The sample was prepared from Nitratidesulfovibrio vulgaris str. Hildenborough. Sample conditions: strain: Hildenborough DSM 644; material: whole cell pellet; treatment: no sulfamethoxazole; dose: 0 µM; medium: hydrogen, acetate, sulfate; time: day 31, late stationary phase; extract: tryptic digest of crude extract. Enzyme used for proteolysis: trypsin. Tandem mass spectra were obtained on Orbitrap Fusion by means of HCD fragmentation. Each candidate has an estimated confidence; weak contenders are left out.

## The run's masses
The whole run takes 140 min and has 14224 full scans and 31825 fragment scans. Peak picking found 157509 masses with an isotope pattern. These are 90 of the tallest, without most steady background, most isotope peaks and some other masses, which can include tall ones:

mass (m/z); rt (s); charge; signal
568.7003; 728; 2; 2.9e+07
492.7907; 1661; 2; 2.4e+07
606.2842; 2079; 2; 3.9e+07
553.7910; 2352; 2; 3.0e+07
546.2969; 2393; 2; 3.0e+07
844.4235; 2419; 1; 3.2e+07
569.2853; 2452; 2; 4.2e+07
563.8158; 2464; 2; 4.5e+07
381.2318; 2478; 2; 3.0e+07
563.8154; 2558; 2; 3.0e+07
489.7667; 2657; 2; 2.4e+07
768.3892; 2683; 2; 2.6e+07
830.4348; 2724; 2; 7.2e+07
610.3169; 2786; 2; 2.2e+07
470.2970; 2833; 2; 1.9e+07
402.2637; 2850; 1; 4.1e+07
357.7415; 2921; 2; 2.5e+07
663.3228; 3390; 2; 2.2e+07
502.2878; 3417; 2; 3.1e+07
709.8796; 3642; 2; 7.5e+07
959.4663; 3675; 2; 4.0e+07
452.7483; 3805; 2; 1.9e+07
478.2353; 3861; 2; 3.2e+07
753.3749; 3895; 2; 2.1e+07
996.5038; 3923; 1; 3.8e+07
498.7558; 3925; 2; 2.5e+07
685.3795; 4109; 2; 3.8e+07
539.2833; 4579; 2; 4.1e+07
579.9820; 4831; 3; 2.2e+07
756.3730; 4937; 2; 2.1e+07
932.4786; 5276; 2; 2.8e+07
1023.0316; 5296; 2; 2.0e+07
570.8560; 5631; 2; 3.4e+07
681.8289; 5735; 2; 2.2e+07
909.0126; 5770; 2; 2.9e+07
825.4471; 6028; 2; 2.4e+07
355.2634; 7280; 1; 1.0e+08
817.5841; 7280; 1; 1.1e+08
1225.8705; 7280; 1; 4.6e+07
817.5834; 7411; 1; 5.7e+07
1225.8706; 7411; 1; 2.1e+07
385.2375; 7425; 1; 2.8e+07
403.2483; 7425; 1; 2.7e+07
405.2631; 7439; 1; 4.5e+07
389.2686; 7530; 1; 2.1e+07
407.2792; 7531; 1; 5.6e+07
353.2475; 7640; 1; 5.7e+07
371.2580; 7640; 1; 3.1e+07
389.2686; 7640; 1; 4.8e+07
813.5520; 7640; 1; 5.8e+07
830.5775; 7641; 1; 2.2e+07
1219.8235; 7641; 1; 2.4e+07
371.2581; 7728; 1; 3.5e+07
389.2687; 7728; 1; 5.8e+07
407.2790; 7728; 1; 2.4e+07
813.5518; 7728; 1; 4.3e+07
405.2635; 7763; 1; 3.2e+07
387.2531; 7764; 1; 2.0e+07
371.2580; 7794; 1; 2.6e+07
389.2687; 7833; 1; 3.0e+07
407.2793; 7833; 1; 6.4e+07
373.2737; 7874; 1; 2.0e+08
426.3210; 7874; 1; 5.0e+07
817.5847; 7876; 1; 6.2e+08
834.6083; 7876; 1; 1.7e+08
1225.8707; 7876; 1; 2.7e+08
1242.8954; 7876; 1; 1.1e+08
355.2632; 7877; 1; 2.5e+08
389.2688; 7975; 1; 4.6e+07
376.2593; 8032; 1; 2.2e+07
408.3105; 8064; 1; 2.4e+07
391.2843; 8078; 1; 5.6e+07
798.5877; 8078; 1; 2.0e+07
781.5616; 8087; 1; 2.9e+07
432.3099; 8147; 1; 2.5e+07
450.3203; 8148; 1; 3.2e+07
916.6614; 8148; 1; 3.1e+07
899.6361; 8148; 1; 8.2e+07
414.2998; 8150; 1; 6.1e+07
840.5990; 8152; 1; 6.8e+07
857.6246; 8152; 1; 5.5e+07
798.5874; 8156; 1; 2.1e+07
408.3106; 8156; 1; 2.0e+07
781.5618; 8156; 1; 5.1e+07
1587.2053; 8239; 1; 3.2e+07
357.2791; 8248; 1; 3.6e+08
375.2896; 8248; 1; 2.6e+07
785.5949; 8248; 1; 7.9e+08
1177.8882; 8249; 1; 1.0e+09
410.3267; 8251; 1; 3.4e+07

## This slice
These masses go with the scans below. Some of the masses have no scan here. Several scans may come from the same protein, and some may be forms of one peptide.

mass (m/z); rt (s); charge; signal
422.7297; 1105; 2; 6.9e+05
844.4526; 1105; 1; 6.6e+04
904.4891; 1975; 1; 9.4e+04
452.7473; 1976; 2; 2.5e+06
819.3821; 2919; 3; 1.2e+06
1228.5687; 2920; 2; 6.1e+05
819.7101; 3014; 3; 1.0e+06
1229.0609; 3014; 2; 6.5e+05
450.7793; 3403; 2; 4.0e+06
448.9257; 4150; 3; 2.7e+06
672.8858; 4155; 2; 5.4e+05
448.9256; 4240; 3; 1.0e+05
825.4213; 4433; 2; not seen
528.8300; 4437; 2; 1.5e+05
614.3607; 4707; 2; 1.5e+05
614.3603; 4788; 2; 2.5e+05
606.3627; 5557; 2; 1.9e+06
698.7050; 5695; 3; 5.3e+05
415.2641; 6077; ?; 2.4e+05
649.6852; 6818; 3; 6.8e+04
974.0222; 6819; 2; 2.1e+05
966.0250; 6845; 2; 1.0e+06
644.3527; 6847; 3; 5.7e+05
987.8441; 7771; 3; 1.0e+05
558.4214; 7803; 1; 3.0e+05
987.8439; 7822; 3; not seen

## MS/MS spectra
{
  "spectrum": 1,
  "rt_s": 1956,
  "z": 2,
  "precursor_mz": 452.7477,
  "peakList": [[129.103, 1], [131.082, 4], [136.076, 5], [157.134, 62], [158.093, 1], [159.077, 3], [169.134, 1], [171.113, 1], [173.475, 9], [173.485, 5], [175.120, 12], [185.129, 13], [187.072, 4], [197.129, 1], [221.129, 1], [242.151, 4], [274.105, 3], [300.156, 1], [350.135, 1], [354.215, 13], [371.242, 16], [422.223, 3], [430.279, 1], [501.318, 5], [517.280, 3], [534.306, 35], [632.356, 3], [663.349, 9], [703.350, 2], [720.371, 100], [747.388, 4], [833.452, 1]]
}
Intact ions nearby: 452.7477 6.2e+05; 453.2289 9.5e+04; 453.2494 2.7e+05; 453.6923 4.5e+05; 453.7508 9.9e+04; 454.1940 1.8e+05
Proposed sequence: ALGEYPVR
ID confidence: very high
Not ruled out: none in contention
Fragment assignments: y1 (175.120) | y3 (371.242) | y4 (534.306) | y5 (663.349) | y6 (720.371) | y7 (833.452) | b2 (185.129) | b3 (242.151) | y1-NH3 (158.093) | y3-NH3 (354.215) | y4-NH3 (517.280) | y6-NH3 (703.350) | a2 (157.134) | int GE-CO (159.077) | int PV-CO (169.134) | int LG (171.113) | int GE (187.072) | int PV (197.129) | int LGE (300.156) | int GEY (350.135) | imm. Y (136.076)

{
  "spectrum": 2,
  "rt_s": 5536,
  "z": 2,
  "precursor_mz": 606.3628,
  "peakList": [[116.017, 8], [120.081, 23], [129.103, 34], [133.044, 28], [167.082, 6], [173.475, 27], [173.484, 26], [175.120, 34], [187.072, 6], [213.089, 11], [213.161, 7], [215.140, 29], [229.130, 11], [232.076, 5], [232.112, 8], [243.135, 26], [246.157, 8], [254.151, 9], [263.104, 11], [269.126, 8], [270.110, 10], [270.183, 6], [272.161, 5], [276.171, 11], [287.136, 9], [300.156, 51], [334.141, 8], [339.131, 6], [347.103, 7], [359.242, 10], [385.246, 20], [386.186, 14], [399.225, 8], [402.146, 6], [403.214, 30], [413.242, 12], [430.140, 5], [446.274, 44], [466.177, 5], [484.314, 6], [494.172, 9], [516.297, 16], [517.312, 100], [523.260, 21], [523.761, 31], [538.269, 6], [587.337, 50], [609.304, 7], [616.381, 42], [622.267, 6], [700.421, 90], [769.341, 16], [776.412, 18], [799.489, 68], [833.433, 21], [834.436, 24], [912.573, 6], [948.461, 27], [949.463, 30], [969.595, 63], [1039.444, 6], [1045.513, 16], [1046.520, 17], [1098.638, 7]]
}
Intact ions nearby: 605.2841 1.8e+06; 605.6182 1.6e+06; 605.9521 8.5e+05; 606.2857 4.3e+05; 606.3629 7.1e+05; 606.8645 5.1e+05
Proposed sequence: LEGLVLAIPMR
ID confidence: very high
Not ruled out: none in contention
Fragment assignments: y1 (175.120) | y3 (403.214) | y4 (516.297) | y5 (587.337) | y6 (700.421) | y7 (799.489) | y8 (912.573) | y9 (969.595) | y10 (1098.638) | b2 (243.135) | b3 (300.156) | b4 (413.242) | y3-NH3 (386.186) | a2 (215.140) | a3 (272.161) | a4 (385.246) | int GLV (270.183) | int EGLV (399.225)

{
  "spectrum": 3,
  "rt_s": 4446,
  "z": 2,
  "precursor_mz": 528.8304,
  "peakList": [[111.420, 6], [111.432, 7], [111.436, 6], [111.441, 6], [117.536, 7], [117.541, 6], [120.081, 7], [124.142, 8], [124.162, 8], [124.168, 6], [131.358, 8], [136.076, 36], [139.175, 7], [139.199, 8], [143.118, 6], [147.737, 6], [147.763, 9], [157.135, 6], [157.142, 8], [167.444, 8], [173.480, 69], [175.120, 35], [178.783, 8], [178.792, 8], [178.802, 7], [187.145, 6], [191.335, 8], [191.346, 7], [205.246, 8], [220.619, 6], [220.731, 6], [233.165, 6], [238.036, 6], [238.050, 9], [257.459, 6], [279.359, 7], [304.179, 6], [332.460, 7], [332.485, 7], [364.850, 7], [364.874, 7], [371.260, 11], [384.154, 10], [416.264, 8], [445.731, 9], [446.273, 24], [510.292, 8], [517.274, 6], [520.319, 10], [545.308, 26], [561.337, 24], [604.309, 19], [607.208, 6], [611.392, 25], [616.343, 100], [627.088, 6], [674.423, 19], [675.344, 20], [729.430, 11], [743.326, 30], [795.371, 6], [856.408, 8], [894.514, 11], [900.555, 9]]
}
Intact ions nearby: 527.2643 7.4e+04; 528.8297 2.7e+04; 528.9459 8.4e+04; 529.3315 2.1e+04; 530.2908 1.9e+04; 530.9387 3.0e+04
Proposed sequence: RILLDSAIR
ID confidence: high
Not ruled out: none in contention
Fragment assignments: y1 (175.120) | y4 (446.273) | y8 (900.555) | b5 (611.392) | p-NH3++ (520.319)

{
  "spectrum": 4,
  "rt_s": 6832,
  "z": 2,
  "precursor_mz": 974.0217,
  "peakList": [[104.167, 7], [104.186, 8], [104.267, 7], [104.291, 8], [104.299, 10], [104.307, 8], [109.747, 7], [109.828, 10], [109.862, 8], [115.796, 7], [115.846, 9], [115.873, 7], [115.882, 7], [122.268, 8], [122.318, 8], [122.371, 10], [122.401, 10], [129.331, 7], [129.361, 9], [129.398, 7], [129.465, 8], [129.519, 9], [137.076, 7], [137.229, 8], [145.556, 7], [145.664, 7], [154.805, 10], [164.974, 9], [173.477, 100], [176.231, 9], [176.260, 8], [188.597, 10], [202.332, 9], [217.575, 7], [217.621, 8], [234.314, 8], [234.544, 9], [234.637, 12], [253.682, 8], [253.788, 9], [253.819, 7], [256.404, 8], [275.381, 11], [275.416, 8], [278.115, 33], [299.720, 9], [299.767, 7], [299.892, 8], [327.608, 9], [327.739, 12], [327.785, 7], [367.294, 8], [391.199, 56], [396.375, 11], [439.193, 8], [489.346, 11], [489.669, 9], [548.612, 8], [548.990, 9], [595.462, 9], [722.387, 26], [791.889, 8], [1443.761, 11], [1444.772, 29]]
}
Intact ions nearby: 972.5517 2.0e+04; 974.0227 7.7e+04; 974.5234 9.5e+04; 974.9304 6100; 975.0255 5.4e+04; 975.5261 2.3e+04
Proposed sequence: NYLLPQGLGM[Oxidation]LASQANLK
ID confidence: low
Not ruled out: none in contention
Fragment assignments: y14 (1443.761) | y14++ (722.387) | b2 (278.115) | b3 (391.199)

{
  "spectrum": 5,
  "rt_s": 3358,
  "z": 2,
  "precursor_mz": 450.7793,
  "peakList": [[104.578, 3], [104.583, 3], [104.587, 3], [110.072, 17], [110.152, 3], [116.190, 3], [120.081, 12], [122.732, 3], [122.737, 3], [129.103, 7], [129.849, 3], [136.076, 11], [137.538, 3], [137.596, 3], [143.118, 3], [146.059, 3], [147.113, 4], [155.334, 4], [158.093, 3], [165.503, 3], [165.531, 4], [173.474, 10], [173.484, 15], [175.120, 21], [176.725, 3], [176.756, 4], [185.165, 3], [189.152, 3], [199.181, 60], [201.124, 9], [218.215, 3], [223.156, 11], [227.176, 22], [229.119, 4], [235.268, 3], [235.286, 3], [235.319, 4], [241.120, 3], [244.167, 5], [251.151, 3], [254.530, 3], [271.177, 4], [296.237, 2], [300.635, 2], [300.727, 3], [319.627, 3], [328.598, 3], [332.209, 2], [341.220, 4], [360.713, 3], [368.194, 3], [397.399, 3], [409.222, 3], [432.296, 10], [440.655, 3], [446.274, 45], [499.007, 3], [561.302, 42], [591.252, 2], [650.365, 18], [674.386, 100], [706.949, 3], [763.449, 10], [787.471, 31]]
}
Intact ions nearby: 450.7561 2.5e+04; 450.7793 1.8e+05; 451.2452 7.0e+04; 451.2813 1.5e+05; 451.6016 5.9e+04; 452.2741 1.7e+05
Proposed sequence: ILLDSAIR
ID confidence: very high
Not ruled out: none in contention
Fragment assignments: y1 (175.120) | y4 (446.274) | y5 (561.302) | y6 (674.386) | y7 (787.471) | b2 (227.176) | y1-NH3 (158.093) | y2-NH3 (271.177) | a2 (199.181) | int LD-CO (201.124) | int LD (229.119)

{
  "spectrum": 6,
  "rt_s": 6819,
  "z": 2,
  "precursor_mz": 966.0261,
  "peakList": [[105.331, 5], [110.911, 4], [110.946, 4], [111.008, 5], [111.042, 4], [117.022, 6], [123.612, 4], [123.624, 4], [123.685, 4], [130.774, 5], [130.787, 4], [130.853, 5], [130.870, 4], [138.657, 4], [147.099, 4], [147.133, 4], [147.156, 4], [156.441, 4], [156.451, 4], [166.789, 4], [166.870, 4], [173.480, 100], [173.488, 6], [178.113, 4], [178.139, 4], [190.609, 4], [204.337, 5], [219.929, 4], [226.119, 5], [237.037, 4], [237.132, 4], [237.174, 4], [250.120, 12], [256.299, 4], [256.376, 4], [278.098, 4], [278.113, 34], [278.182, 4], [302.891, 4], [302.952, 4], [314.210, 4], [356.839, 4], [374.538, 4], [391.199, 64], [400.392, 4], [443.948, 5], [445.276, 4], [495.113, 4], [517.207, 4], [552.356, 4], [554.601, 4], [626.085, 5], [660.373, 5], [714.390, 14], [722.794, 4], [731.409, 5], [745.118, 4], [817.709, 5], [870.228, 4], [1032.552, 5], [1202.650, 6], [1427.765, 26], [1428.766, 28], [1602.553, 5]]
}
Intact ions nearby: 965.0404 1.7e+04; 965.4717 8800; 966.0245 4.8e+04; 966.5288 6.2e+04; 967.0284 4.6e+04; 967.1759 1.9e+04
Proposed sequence: NYLLPQGLGMLASQANLK
ID confidence: high
Not ruled out: none in contention
Fragment assignments: y4 (445.276) | y6 (660.373) | y7 (731.409) | y10 (1032.552) | y12 (1202.650) | y14 (1427.765) | y14++ (714.390) | b2 (278.113) | b3 (391.199) | a2 (250.120) | y14 isotope (1428.766)

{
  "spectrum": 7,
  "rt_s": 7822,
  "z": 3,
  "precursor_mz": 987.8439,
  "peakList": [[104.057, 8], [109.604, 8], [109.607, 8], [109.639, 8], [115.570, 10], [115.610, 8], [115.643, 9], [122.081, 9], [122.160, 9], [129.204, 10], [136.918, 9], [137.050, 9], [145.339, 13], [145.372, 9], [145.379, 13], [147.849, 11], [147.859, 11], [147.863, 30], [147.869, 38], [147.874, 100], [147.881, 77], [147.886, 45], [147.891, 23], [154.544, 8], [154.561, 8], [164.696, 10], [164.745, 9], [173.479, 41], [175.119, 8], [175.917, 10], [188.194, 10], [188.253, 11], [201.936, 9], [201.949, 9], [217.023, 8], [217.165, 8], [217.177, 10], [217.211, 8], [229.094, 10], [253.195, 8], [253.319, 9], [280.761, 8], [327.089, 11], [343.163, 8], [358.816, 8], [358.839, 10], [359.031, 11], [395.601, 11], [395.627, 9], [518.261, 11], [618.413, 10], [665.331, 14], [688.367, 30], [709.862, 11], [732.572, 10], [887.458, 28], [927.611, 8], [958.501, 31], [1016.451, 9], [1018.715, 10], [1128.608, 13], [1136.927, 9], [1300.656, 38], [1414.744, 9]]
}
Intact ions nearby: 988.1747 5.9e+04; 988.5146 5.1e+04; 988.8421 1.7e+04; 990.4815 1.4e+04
Proposed sequence: VGENDKLYGSVTTAIIGDGLAAQGIEVDR
ID confidence: high
Not ruled out: none in contention
Fragment assignments: y1 (175.119) | y4 (518.261) | y6 (688.367) | y8 (887.458) | y9 (958.501) | y11 (1128.608) | y13 (1300.656)

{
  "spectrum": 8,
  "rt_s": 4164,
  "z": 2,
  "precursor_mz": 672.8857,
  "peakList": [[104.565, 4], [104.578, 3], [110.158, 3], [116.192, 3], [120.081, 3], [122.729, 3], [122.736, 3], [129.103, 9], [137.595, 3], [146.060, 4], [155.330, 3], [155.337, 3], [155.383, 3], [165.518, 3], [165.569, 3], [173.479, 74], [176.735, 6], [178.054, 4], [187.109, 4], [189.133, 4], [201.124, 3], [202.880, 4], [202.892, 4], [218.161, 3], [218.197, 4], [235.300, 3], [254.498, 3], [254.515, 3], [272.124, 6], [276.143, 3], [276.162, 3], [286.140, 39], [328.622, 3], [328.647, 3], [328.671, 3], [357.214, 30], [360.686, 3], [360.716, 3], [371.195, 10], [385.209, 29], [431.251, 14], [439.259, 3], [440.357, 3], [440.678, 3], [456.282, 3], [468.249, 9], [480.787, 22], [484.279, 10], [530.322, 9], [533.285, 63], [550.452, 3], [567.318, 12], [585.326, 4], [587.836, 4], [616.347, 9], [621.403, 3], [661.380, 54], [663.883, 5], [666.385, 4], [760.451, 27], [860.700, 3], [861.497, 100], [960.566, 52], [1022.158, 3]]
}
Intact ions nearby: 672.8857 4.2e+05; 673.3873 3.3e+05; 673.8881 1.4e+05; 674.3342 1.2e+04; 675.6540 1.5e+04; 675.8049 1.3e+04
Proposed sequence: LGDVVTVKPGFGR
ID confidence: very high
Not ruled out: none in contention
Fragment assignments: y5 (533.285) | y6 (661.380) | y7 (760.451) | y8 (861.497) | y8++ (431.251) | y9 (960.566) | y9++ (480.787) | y10++ (530.322) | y11++ (587.836) | y12++ (616.347) | b3 (286.140) | b4 (385.209) | b5 (484.279) | b6 (585.326) | b6-H2O (567.318) | b7-H2O (666.385) | a4 (357.214) | a5 (456.282) | p-H2O++ (663.883) | int VT (201.124) | int GDV (272.124) | int GDVV (371.195) | imm. F (120.081)

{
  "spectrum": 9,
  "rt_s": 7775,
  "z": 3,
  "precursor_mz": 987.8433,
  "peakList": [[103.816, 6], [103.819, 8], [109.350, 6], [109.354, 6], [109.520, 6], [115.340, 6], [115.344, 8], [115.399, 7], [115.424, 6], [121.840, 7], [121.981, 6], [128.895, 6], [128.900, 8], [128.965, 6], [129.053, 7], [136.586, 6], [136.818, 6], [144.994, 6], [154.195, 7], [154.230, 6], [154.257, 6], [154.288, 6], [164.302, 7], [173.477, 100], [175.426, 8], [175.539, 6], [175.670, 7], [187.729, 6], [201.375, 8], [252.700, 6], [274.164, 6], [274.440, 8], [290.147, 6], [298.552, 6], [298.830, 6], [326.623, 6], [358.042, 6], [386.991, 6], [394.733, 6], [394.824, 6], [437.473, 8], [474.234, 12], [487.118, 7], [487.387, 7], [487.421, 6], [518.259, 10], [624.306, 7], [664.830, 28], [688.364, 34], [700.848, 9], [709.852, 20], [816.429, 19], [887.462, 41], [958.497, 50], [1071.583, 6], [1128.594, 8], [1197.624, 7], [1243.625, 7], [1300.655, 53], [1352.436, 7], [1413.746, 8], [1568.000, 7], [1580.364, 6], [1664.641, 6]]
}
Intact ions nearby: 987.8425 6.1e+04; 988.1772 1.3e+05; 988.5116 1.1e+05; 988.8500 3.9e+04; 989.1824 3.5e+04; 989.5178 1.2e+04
Same precursor as scan 7. Recurring here: scan 7's y4, y6, y8, y9, y11 and y13.
Proposed sequence: VGENDKLYGSVTTAIIGDGLAAQGIEVDR
ID confidence: high
Not ruled out: none in contention
Fragment assignments: y2 (290.147) | y4 (518.259) | y6 (688.364) | y7 (816.429) | y8 (887.462) | y9 (958.497) | y10 (1071.583) | y11 (1128.594) | y12 (1243.625) | y13 (1300.655) | y14 (1413.746) | b14-NH3++ (709.852)

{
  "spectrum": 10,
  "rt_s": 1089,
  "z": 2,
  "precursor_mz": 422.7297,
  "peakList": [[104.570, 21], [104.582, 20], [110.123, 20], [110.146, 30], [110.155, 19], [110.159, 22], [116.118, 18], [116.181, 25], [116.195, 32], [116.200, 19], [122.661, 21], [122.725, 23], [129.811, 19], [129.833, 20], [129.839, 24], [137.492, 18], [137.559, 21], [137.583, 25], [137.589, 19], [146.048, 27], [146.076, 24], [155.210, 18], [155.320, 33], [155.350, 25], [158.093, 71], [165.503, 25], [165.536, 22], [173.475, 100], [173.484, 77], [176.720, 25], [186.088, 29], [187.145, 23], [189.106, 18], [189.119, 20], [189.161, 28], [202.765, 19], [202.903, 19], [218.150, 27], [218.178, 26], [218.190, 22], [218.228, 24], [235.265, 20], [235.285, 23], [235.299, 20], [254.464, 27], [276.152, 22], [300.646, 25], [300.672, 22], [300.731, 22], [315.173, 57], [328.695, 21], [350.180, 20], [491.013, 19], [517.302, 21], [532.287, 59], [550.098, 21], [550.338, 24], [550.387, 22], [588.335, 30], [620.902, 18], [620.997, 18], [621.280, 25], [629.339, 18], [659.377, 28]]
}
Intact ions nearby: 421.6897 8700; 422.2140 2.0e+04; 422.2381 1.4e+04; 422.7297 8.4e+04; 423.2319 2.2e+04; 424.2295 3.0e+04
Proposed sequence: NAAADIAAK
ID confidence: high
Not ruled out: none in contention
Fragment assignments: y2 (218.150) | y5 (517.302) | y6 (588.335) | y7 (659.377) | b2 (186.088) | a2 (158.093)

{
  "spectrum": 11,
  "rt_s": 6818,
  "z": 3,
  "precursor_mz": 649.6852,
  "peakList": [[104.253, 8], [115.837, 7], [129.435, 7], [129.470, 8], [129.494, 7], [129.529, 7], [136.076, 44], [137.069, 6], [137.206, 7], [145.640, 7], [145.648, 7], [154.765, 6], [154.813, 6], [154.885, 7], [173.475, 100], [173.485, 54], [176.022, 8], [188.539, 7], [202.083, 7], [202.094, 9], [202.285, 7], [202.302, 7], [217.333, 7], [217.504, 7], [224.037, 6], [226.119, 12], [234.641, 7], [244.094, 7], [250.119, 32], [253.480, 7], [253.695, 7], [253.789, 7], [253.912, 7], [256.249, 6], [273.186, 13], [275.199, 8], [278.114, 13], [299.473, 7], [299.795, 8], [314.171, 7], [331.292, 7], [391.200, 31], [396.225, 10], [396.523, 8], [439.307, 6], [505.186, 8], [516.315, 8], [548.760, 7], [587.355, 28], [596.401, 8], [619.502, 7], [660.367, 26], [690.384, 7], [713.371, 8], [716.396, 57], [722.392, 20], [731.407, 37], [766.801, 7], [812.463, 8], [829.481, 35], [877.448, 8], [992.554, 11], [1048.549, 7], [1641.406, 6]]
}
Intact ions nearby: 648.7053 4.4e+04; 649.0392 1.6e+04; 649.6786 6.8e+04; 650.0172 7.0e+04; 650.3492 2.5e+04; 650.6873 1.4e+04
Relative to scan 6, the neutral mass is about 16.00 Da heavier. Recurring here: that scan's b2, b3, y6 and y7. Shifted by that mass, divided by the ion's charge: that scan's y10 to 1048.549, y14++ to 722.392.
Proposed sequence: NYLLPQGLGM[Oxidation]LASQANLK
ID confidence: high
Not ruled out: none in contention
Fragment assignments: y6 (660.367) | y7 (731.407) | y10 (1048.549) | y14++ (722.392) | b2 (278.114) | b3 (391.200) | y14-CH4SO++ (690.384) | a2 (250.119) | int LPQG (396.225) | imm. Y (136.076)

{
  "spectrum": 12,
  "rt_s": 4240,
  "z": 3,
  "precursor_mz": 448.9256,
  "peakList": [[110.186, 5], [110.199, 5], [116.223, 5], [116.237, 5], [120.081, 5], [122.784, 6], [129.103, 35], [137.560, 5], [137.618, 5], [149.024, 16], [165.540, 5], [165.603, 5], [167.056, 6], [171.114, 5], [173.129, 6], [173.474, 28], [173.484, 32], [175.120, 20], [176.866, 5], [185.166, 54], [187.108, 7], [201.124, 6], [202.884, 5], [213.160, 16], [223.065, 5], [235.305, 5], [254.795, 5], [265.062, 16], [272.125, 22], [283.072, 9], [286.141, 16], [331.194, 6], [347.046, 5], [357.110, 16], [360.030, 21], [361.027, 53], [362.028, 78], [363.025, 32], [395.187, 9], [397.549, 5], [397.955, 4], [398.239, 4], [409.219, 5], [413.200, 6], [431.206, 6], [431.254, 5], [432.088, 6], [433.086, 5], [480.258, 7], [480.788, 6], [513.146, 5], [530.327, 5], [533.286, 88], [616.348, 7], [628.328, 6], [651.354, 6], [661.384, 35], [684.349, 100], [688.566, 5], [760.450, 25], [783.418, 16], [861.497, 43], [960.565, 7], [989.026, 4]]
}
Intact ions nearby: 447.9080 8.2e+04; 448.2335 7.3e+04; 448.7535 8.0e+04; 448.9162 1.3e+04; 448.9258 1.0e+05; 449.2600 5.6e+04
The same neutral mass as scan 8, in a different charge state. Recurring here: scan 8's y6, y7, y8, y8++, y9, y9++, y10++ and y12++.
Proposed sequence: LGDVVTVKPGFGR
ID confidence: very high
Not ruled out: none in contention
Fragment assignments: y1 (175.120) | y5 (533.286) | y6 (661.384) | y6++ (331.194) | y7 (760.450) | y8 (861.497) | y8++ (431.254) | y9 (960.565) | y9++ (480.788) | y10++ (530.327) | y12++ (616.348) | b2 (171.114) | b3 (286.141) | b8-NH3++ (398.239) | int GDV (272.125) | imm. F (120.081)

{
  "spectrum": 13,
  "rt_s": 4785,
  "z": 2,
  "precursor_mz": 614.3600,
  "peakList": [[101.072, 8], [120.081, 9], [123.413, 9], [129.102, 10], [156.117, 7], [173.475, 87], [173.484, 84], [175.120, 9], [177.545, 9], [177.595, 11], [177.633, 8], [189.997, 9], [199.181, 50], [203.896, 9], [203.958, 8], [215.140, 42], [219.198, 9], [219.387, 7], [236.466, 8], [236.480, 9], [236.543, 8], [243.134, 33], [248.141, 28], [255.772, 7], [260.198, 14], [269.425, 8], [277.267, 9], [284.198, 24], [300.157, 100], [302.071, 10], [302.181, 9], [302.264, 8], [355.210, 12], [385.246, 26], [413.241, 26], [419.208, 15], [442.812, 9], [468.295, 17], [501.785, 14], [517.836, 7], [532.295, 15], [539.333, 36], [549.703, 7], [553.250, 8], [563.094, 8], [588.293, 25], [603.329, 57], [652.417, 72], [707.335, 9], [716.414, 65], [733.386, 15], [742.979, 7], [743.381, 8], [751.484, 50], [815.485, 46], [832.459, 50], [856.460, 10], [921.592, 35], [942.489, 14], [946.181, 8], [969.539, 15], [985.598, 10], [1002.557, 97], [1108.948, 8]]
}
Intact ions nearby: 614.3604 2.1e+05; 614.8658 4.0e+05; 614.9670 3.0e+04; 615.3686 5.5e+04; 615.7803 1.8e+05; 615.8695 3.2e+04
Compared with scan 2, the neutral mass is about 15.99 Da heavier. The peaks in common include that scan's b2, b3, b4 and y1. Shifted by that mass: that scan's y3 to 419.208, y4 to 532.295, y5 to 603.329, y6 to 716.414, y7 to 815.485.
Proposed sequence: LEGLVLAIPM[Oxidation]R
ID confidence: very high
Not ruled out: none in contention
Fragment assignments: y1 (175.120) | y3 (419.208) | y4 (532.295) | y5 (603.329) | y6 (716.414) | y7 (815.485) | y9 (985.598) | b2 (243.134) | b3 (300.157) | b4 (413.241) | y3-CH4SO (355.210) | y4-CH4SO (468.295) | y5-CH4SO (539.333) | y6-CH4SO (652.417) | y7-CH4SO (751.484) | y9-CH4SO (921.592) | a2 (215.140) | a4 (385.246)
Likely also present: LIGIVSDRDIK, 2+, precursor 614.87. Ions: y2 (260.198) | b3 (284.198) | y6 (733.386) | y7 (832.459) | b9 (969.539) | y9 (1002.557)

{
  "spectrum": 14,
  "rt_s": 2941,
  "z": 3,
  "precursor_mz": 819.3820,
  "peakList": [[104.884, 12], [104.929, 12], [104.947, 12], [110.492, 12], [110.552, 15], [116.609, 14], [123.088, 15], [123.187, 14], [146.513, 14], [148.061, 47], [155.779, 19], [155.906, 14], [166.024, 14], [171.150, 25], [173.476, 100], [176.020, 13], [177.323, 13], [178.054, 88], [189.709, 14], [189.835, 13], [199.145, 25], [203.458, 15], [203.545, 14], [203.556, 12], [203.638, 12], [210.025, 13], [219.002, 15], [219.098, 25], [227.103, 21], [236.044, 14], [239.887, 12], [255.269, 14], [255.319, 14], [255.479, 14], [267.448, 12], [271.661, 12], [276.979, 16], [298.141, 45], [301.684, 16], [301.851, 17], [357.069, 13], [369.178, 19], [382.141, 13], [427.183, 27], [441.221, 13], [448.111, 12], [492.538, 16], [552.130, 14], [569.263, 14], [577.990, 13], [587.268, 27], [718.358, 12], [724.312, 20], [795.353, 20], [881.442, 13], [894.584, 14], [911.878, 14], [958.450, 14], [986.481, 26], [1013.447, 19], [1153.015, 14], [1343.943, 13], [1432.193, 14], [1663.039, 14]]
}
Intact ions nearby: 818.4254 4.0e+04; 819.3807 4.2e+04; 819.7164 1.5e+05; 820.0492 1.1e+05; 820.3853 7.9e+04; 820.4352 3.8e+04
Proposed sequence: VVSEDKVNDVAESAPAEEPEAAAE
ID confidence: high
Not ruled out: none in contention
Fragment assignments: y1 (148.061) | y2 (219.098) | y6 (587.268) | y10 (1013.447) | b2 (199.145) | b9 (986.481) | y6-H2O (569.263) | a2 (171.150)

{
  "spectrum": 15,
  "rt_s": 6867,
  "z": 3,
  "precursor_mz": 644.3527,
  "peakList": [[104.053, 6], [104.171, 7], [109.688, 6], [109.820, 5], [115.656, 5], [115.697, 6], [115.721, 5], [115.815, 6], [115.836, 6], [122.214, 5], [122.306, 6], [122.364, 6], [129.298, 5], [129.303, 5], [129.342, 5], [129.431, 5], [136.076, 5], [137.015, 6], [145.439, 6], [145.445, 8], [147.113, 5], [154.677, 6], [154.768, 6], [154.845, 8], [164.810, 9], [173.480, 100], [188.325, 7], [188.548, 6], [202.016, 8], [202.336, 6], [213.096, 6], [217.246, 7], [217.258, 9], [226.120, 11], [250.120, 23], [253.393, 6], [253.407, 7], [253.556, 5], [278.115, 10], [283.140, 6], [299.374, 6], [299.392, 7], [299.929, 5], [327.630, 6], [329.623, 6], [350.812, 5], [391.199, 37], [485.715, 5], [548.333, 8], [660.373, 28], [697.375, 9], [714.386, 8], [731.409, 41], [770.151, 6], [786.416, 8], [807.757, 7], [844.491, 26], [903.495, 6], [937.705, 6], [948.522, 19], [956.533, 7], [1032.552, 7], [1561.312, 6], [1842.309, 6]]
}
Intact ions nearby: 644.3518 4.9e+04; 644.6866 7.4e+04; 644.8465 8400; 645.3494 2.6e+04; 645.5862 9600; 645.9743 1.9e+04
Same neutral mass as scan 6, at another charge. Shared peaks include that scan's b2, b3, y6, y7, y10 and y14++.
Proposed sequence: NYLLPQGLGMLASQANLK
ID confidence: very high
Not ruled out: none in contention
Fragment assignments: y1 (147.113) | y6 (660.373) | y7 (731.409) | y8 (844.491) | y10 (1032.552) | y14++ (714.386) | b2 (278.115) | b3 (391.199) | b7 (786.416) | b9 (956.533) | a2 (250.120) | int PQG (283.140) | imm. M (104.053) | imm. Y (136.076)

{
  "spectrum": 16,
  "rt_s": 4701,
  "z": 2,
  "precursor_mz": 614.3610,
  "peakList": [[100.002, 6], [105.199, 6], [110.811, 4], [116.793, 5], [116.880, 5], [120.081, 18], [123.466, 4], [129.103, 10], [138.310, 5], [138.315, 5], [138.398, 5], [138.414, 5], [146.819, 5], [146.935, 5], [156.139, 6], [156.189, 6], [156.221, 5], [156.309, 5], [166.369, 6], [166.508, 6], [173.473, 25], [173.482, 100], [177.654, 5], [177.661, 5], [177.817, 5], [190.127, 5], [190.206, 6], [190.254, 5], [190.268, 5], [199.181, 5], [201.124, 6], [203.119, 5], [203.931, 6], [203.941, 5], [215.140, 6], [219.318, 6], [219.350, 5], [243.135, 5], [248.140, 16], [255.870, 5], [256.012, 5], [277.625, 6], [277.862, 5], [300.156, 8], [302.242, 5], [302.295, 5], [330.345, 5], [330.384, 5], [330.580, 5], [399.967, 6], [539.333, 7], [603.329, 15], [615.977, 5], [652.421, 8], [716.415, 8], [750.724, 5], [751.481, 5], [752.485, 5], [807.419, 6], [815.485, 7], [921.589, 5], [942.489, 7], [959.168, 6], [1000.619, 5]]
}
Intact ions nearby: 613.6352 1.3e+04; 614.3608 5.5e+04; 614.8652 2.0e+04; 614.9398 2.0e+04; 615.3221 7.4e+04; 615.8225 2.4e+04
The same precursor as scan 13. The peaks in common include that scan's b2, b3, y5, y6 and y7.
Proposed sequence: LEGLVLAIPM[Oxidation]R
ID confidence: high
Not ruled out: none in contention
Fragment assignments: y5 (603.329) | y6 (716.415) | y7 (815.485) | b2 (243.135) | b3 (300.156) | y5-CH4SO (539.333) | y6-CH4SO (652.421) | y7-CH4SO (751.481) | y9-CH4SO (921.589) | a2 (215.140)

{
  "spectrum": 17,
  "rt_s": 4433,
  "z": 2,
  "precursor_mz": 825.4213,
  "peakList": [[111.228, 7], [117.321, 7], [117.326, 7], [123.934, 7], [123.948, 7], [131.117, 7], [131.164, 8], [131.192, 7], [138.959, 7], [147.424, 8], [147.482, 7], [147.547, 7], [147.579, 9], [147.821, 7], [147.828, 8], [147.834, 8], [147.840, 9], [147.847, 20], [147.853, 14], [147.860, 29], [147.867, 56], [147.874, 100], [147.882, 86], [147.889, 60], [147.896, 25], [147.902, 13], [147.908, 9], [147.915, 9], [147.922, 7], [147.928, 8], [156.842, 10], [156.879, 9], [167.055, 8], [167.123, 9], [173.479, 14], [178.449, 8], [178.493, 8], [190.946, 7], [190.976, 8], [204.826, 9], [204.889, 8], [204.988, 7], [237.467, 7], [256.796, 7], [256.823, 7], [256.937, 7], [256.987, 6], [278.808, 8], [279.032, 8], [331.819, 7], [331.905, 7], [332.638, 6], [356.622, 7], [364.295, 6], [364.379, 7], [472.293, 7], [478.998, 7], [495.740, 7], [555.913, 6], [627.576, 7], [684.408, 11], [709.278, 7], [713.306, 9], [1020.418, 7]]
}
Proposed sequence: no peptide assigned

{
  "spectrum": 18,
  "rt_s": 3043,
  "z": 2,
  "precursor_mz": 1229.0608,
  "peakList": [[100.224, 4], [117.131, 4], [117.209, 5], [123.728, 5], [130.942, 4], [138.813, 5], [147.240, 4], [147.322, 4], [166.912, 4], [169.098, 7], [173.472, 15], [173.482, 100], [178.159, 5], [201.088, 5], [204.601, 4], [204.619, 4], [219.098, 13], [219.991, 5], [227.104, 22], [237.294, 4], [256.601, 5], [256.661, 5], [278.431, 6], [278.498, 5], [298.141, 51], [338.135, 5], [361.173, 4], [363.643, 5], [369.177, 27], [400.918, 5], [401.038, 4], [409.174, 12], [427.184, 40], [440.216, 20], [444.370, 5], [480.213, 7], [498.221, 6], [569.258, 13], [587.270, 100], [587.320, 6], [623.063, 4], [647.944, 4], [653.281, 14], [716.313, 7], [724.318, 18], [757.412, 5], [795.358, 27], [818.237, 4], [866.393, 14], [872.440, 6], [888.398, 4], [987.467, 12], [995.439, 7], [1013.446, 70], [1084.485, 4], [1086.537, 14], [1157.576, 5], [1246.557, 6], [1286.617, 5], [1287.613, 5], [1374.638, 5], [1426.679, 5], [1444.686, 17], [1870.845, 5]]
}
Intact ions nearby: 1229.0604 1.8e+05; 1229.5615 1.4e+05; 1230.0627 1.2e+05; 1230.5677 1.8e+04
Against scan 14, this peptide measures about 0.98 Da heavier. The peaks in common include scan 14's y2, y6 and y10. Shifted by that mass: that scan's b9 to 987.467.
Proposed sequence: VVSEDKVN[Deamidated]DVAESAPAEEPEAAAE
ID confidence: very high
Not ruled out: none in contention
Fragment assignments: y2 (219.098) | y4 (361.173) | y6 (587.270) | y7 (716.313) | y10 (1013.446) | y11 (1084.485) | b7 (757.412) | b8 (872.440) | b9 (987.467) | b10 (1086.537) | b11 (1157.576) | b12 (1286.617) | b14 (1444.686) | y2-H2O (201.088) | y6-H2O (569.258) | y10-H2O (995.439) | b14-H2O (1426.679) | int PAE (298.141) | int APAE (369.177) | int PAEE (427.184) | int PEAAA (440.216) | int PAEEPE (653.281) | b12 isotope (1287.613)

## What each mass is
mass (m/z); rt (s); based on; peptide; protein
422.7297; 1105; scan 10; NAAADIAAK; rplI
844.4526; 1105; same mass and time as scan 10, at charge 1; NAAADIAAK; rplI
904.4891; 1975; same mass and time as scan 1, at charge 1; ALGEYPVR; rplI
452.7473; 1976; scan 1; ALGEYPVR; rplI
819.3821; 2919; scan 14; VVSEDKVNDVAESAPAEEPEAAAE; rplI
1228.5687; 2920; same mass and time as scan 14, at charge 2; VVSEDKVNDVAESAPAEEPEAAAE; rplI
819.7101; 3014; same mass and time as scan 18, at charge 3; VVSEDKVN[Deamidated]DVAESAPAEEPEAAAE; rplI
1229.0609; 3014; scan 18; VVSEDKVN[Deamidated]DVAESAPAEEPEAAAE; rplI
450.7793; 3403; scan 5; ILLDSAIR; rplI
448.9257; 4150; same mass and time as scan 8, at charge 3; LGDVVTVKPGFGR; rplI
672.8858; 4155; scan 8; LGDVVTVKPGFGR; rplI
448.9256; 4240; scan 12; LGDVVTVKPGFGR; rplI
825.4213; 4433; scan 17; not assigned; -
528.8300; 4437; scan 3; RILLDSAIR; rplI
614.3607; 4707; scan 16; LEGLVLAIPM[Oxidation]R; rplI
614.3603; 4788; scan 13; LEGLVLAIPM[Oxidation]R; rplI
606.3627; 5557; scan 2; LEGLVLAIPMR; rplI
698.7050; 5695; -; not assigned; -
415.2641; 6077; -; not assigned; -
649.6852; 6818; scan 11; NYLLPQGLGM[Oxidation]LASQANLK; rplI
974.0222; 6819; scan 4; NYLLPQGLGM[Oxidation]LASQANLK (uncertain); rplI, if the peptide is right
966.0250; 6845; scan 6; NYLLPQGLGMLASQANLK; rplI
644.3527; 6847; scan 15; NYLLPQGLGMLASQANLK; rplI
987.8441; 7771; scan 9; VGENDKLYGSVTTAIIGDGLAAQGIEVDR; rplI
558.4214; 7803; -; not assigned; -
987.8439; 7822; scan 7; VGENDKLYGSVTTAIIGDGLAAQGIEVDR; rplI

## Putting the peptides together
- Scans 1, 2, 3, 5, 6, 7, 8, 9, 10, 11, 12, 13, 14, 15, 16 and 18: 9 peptides of Large ribosomal subunit protein bL9 (rplI, Q72DH1). These scans cover residues 15-45, 63-111, 113-129 and 144-167 of its 167 residues. Scan 4 may belong here too.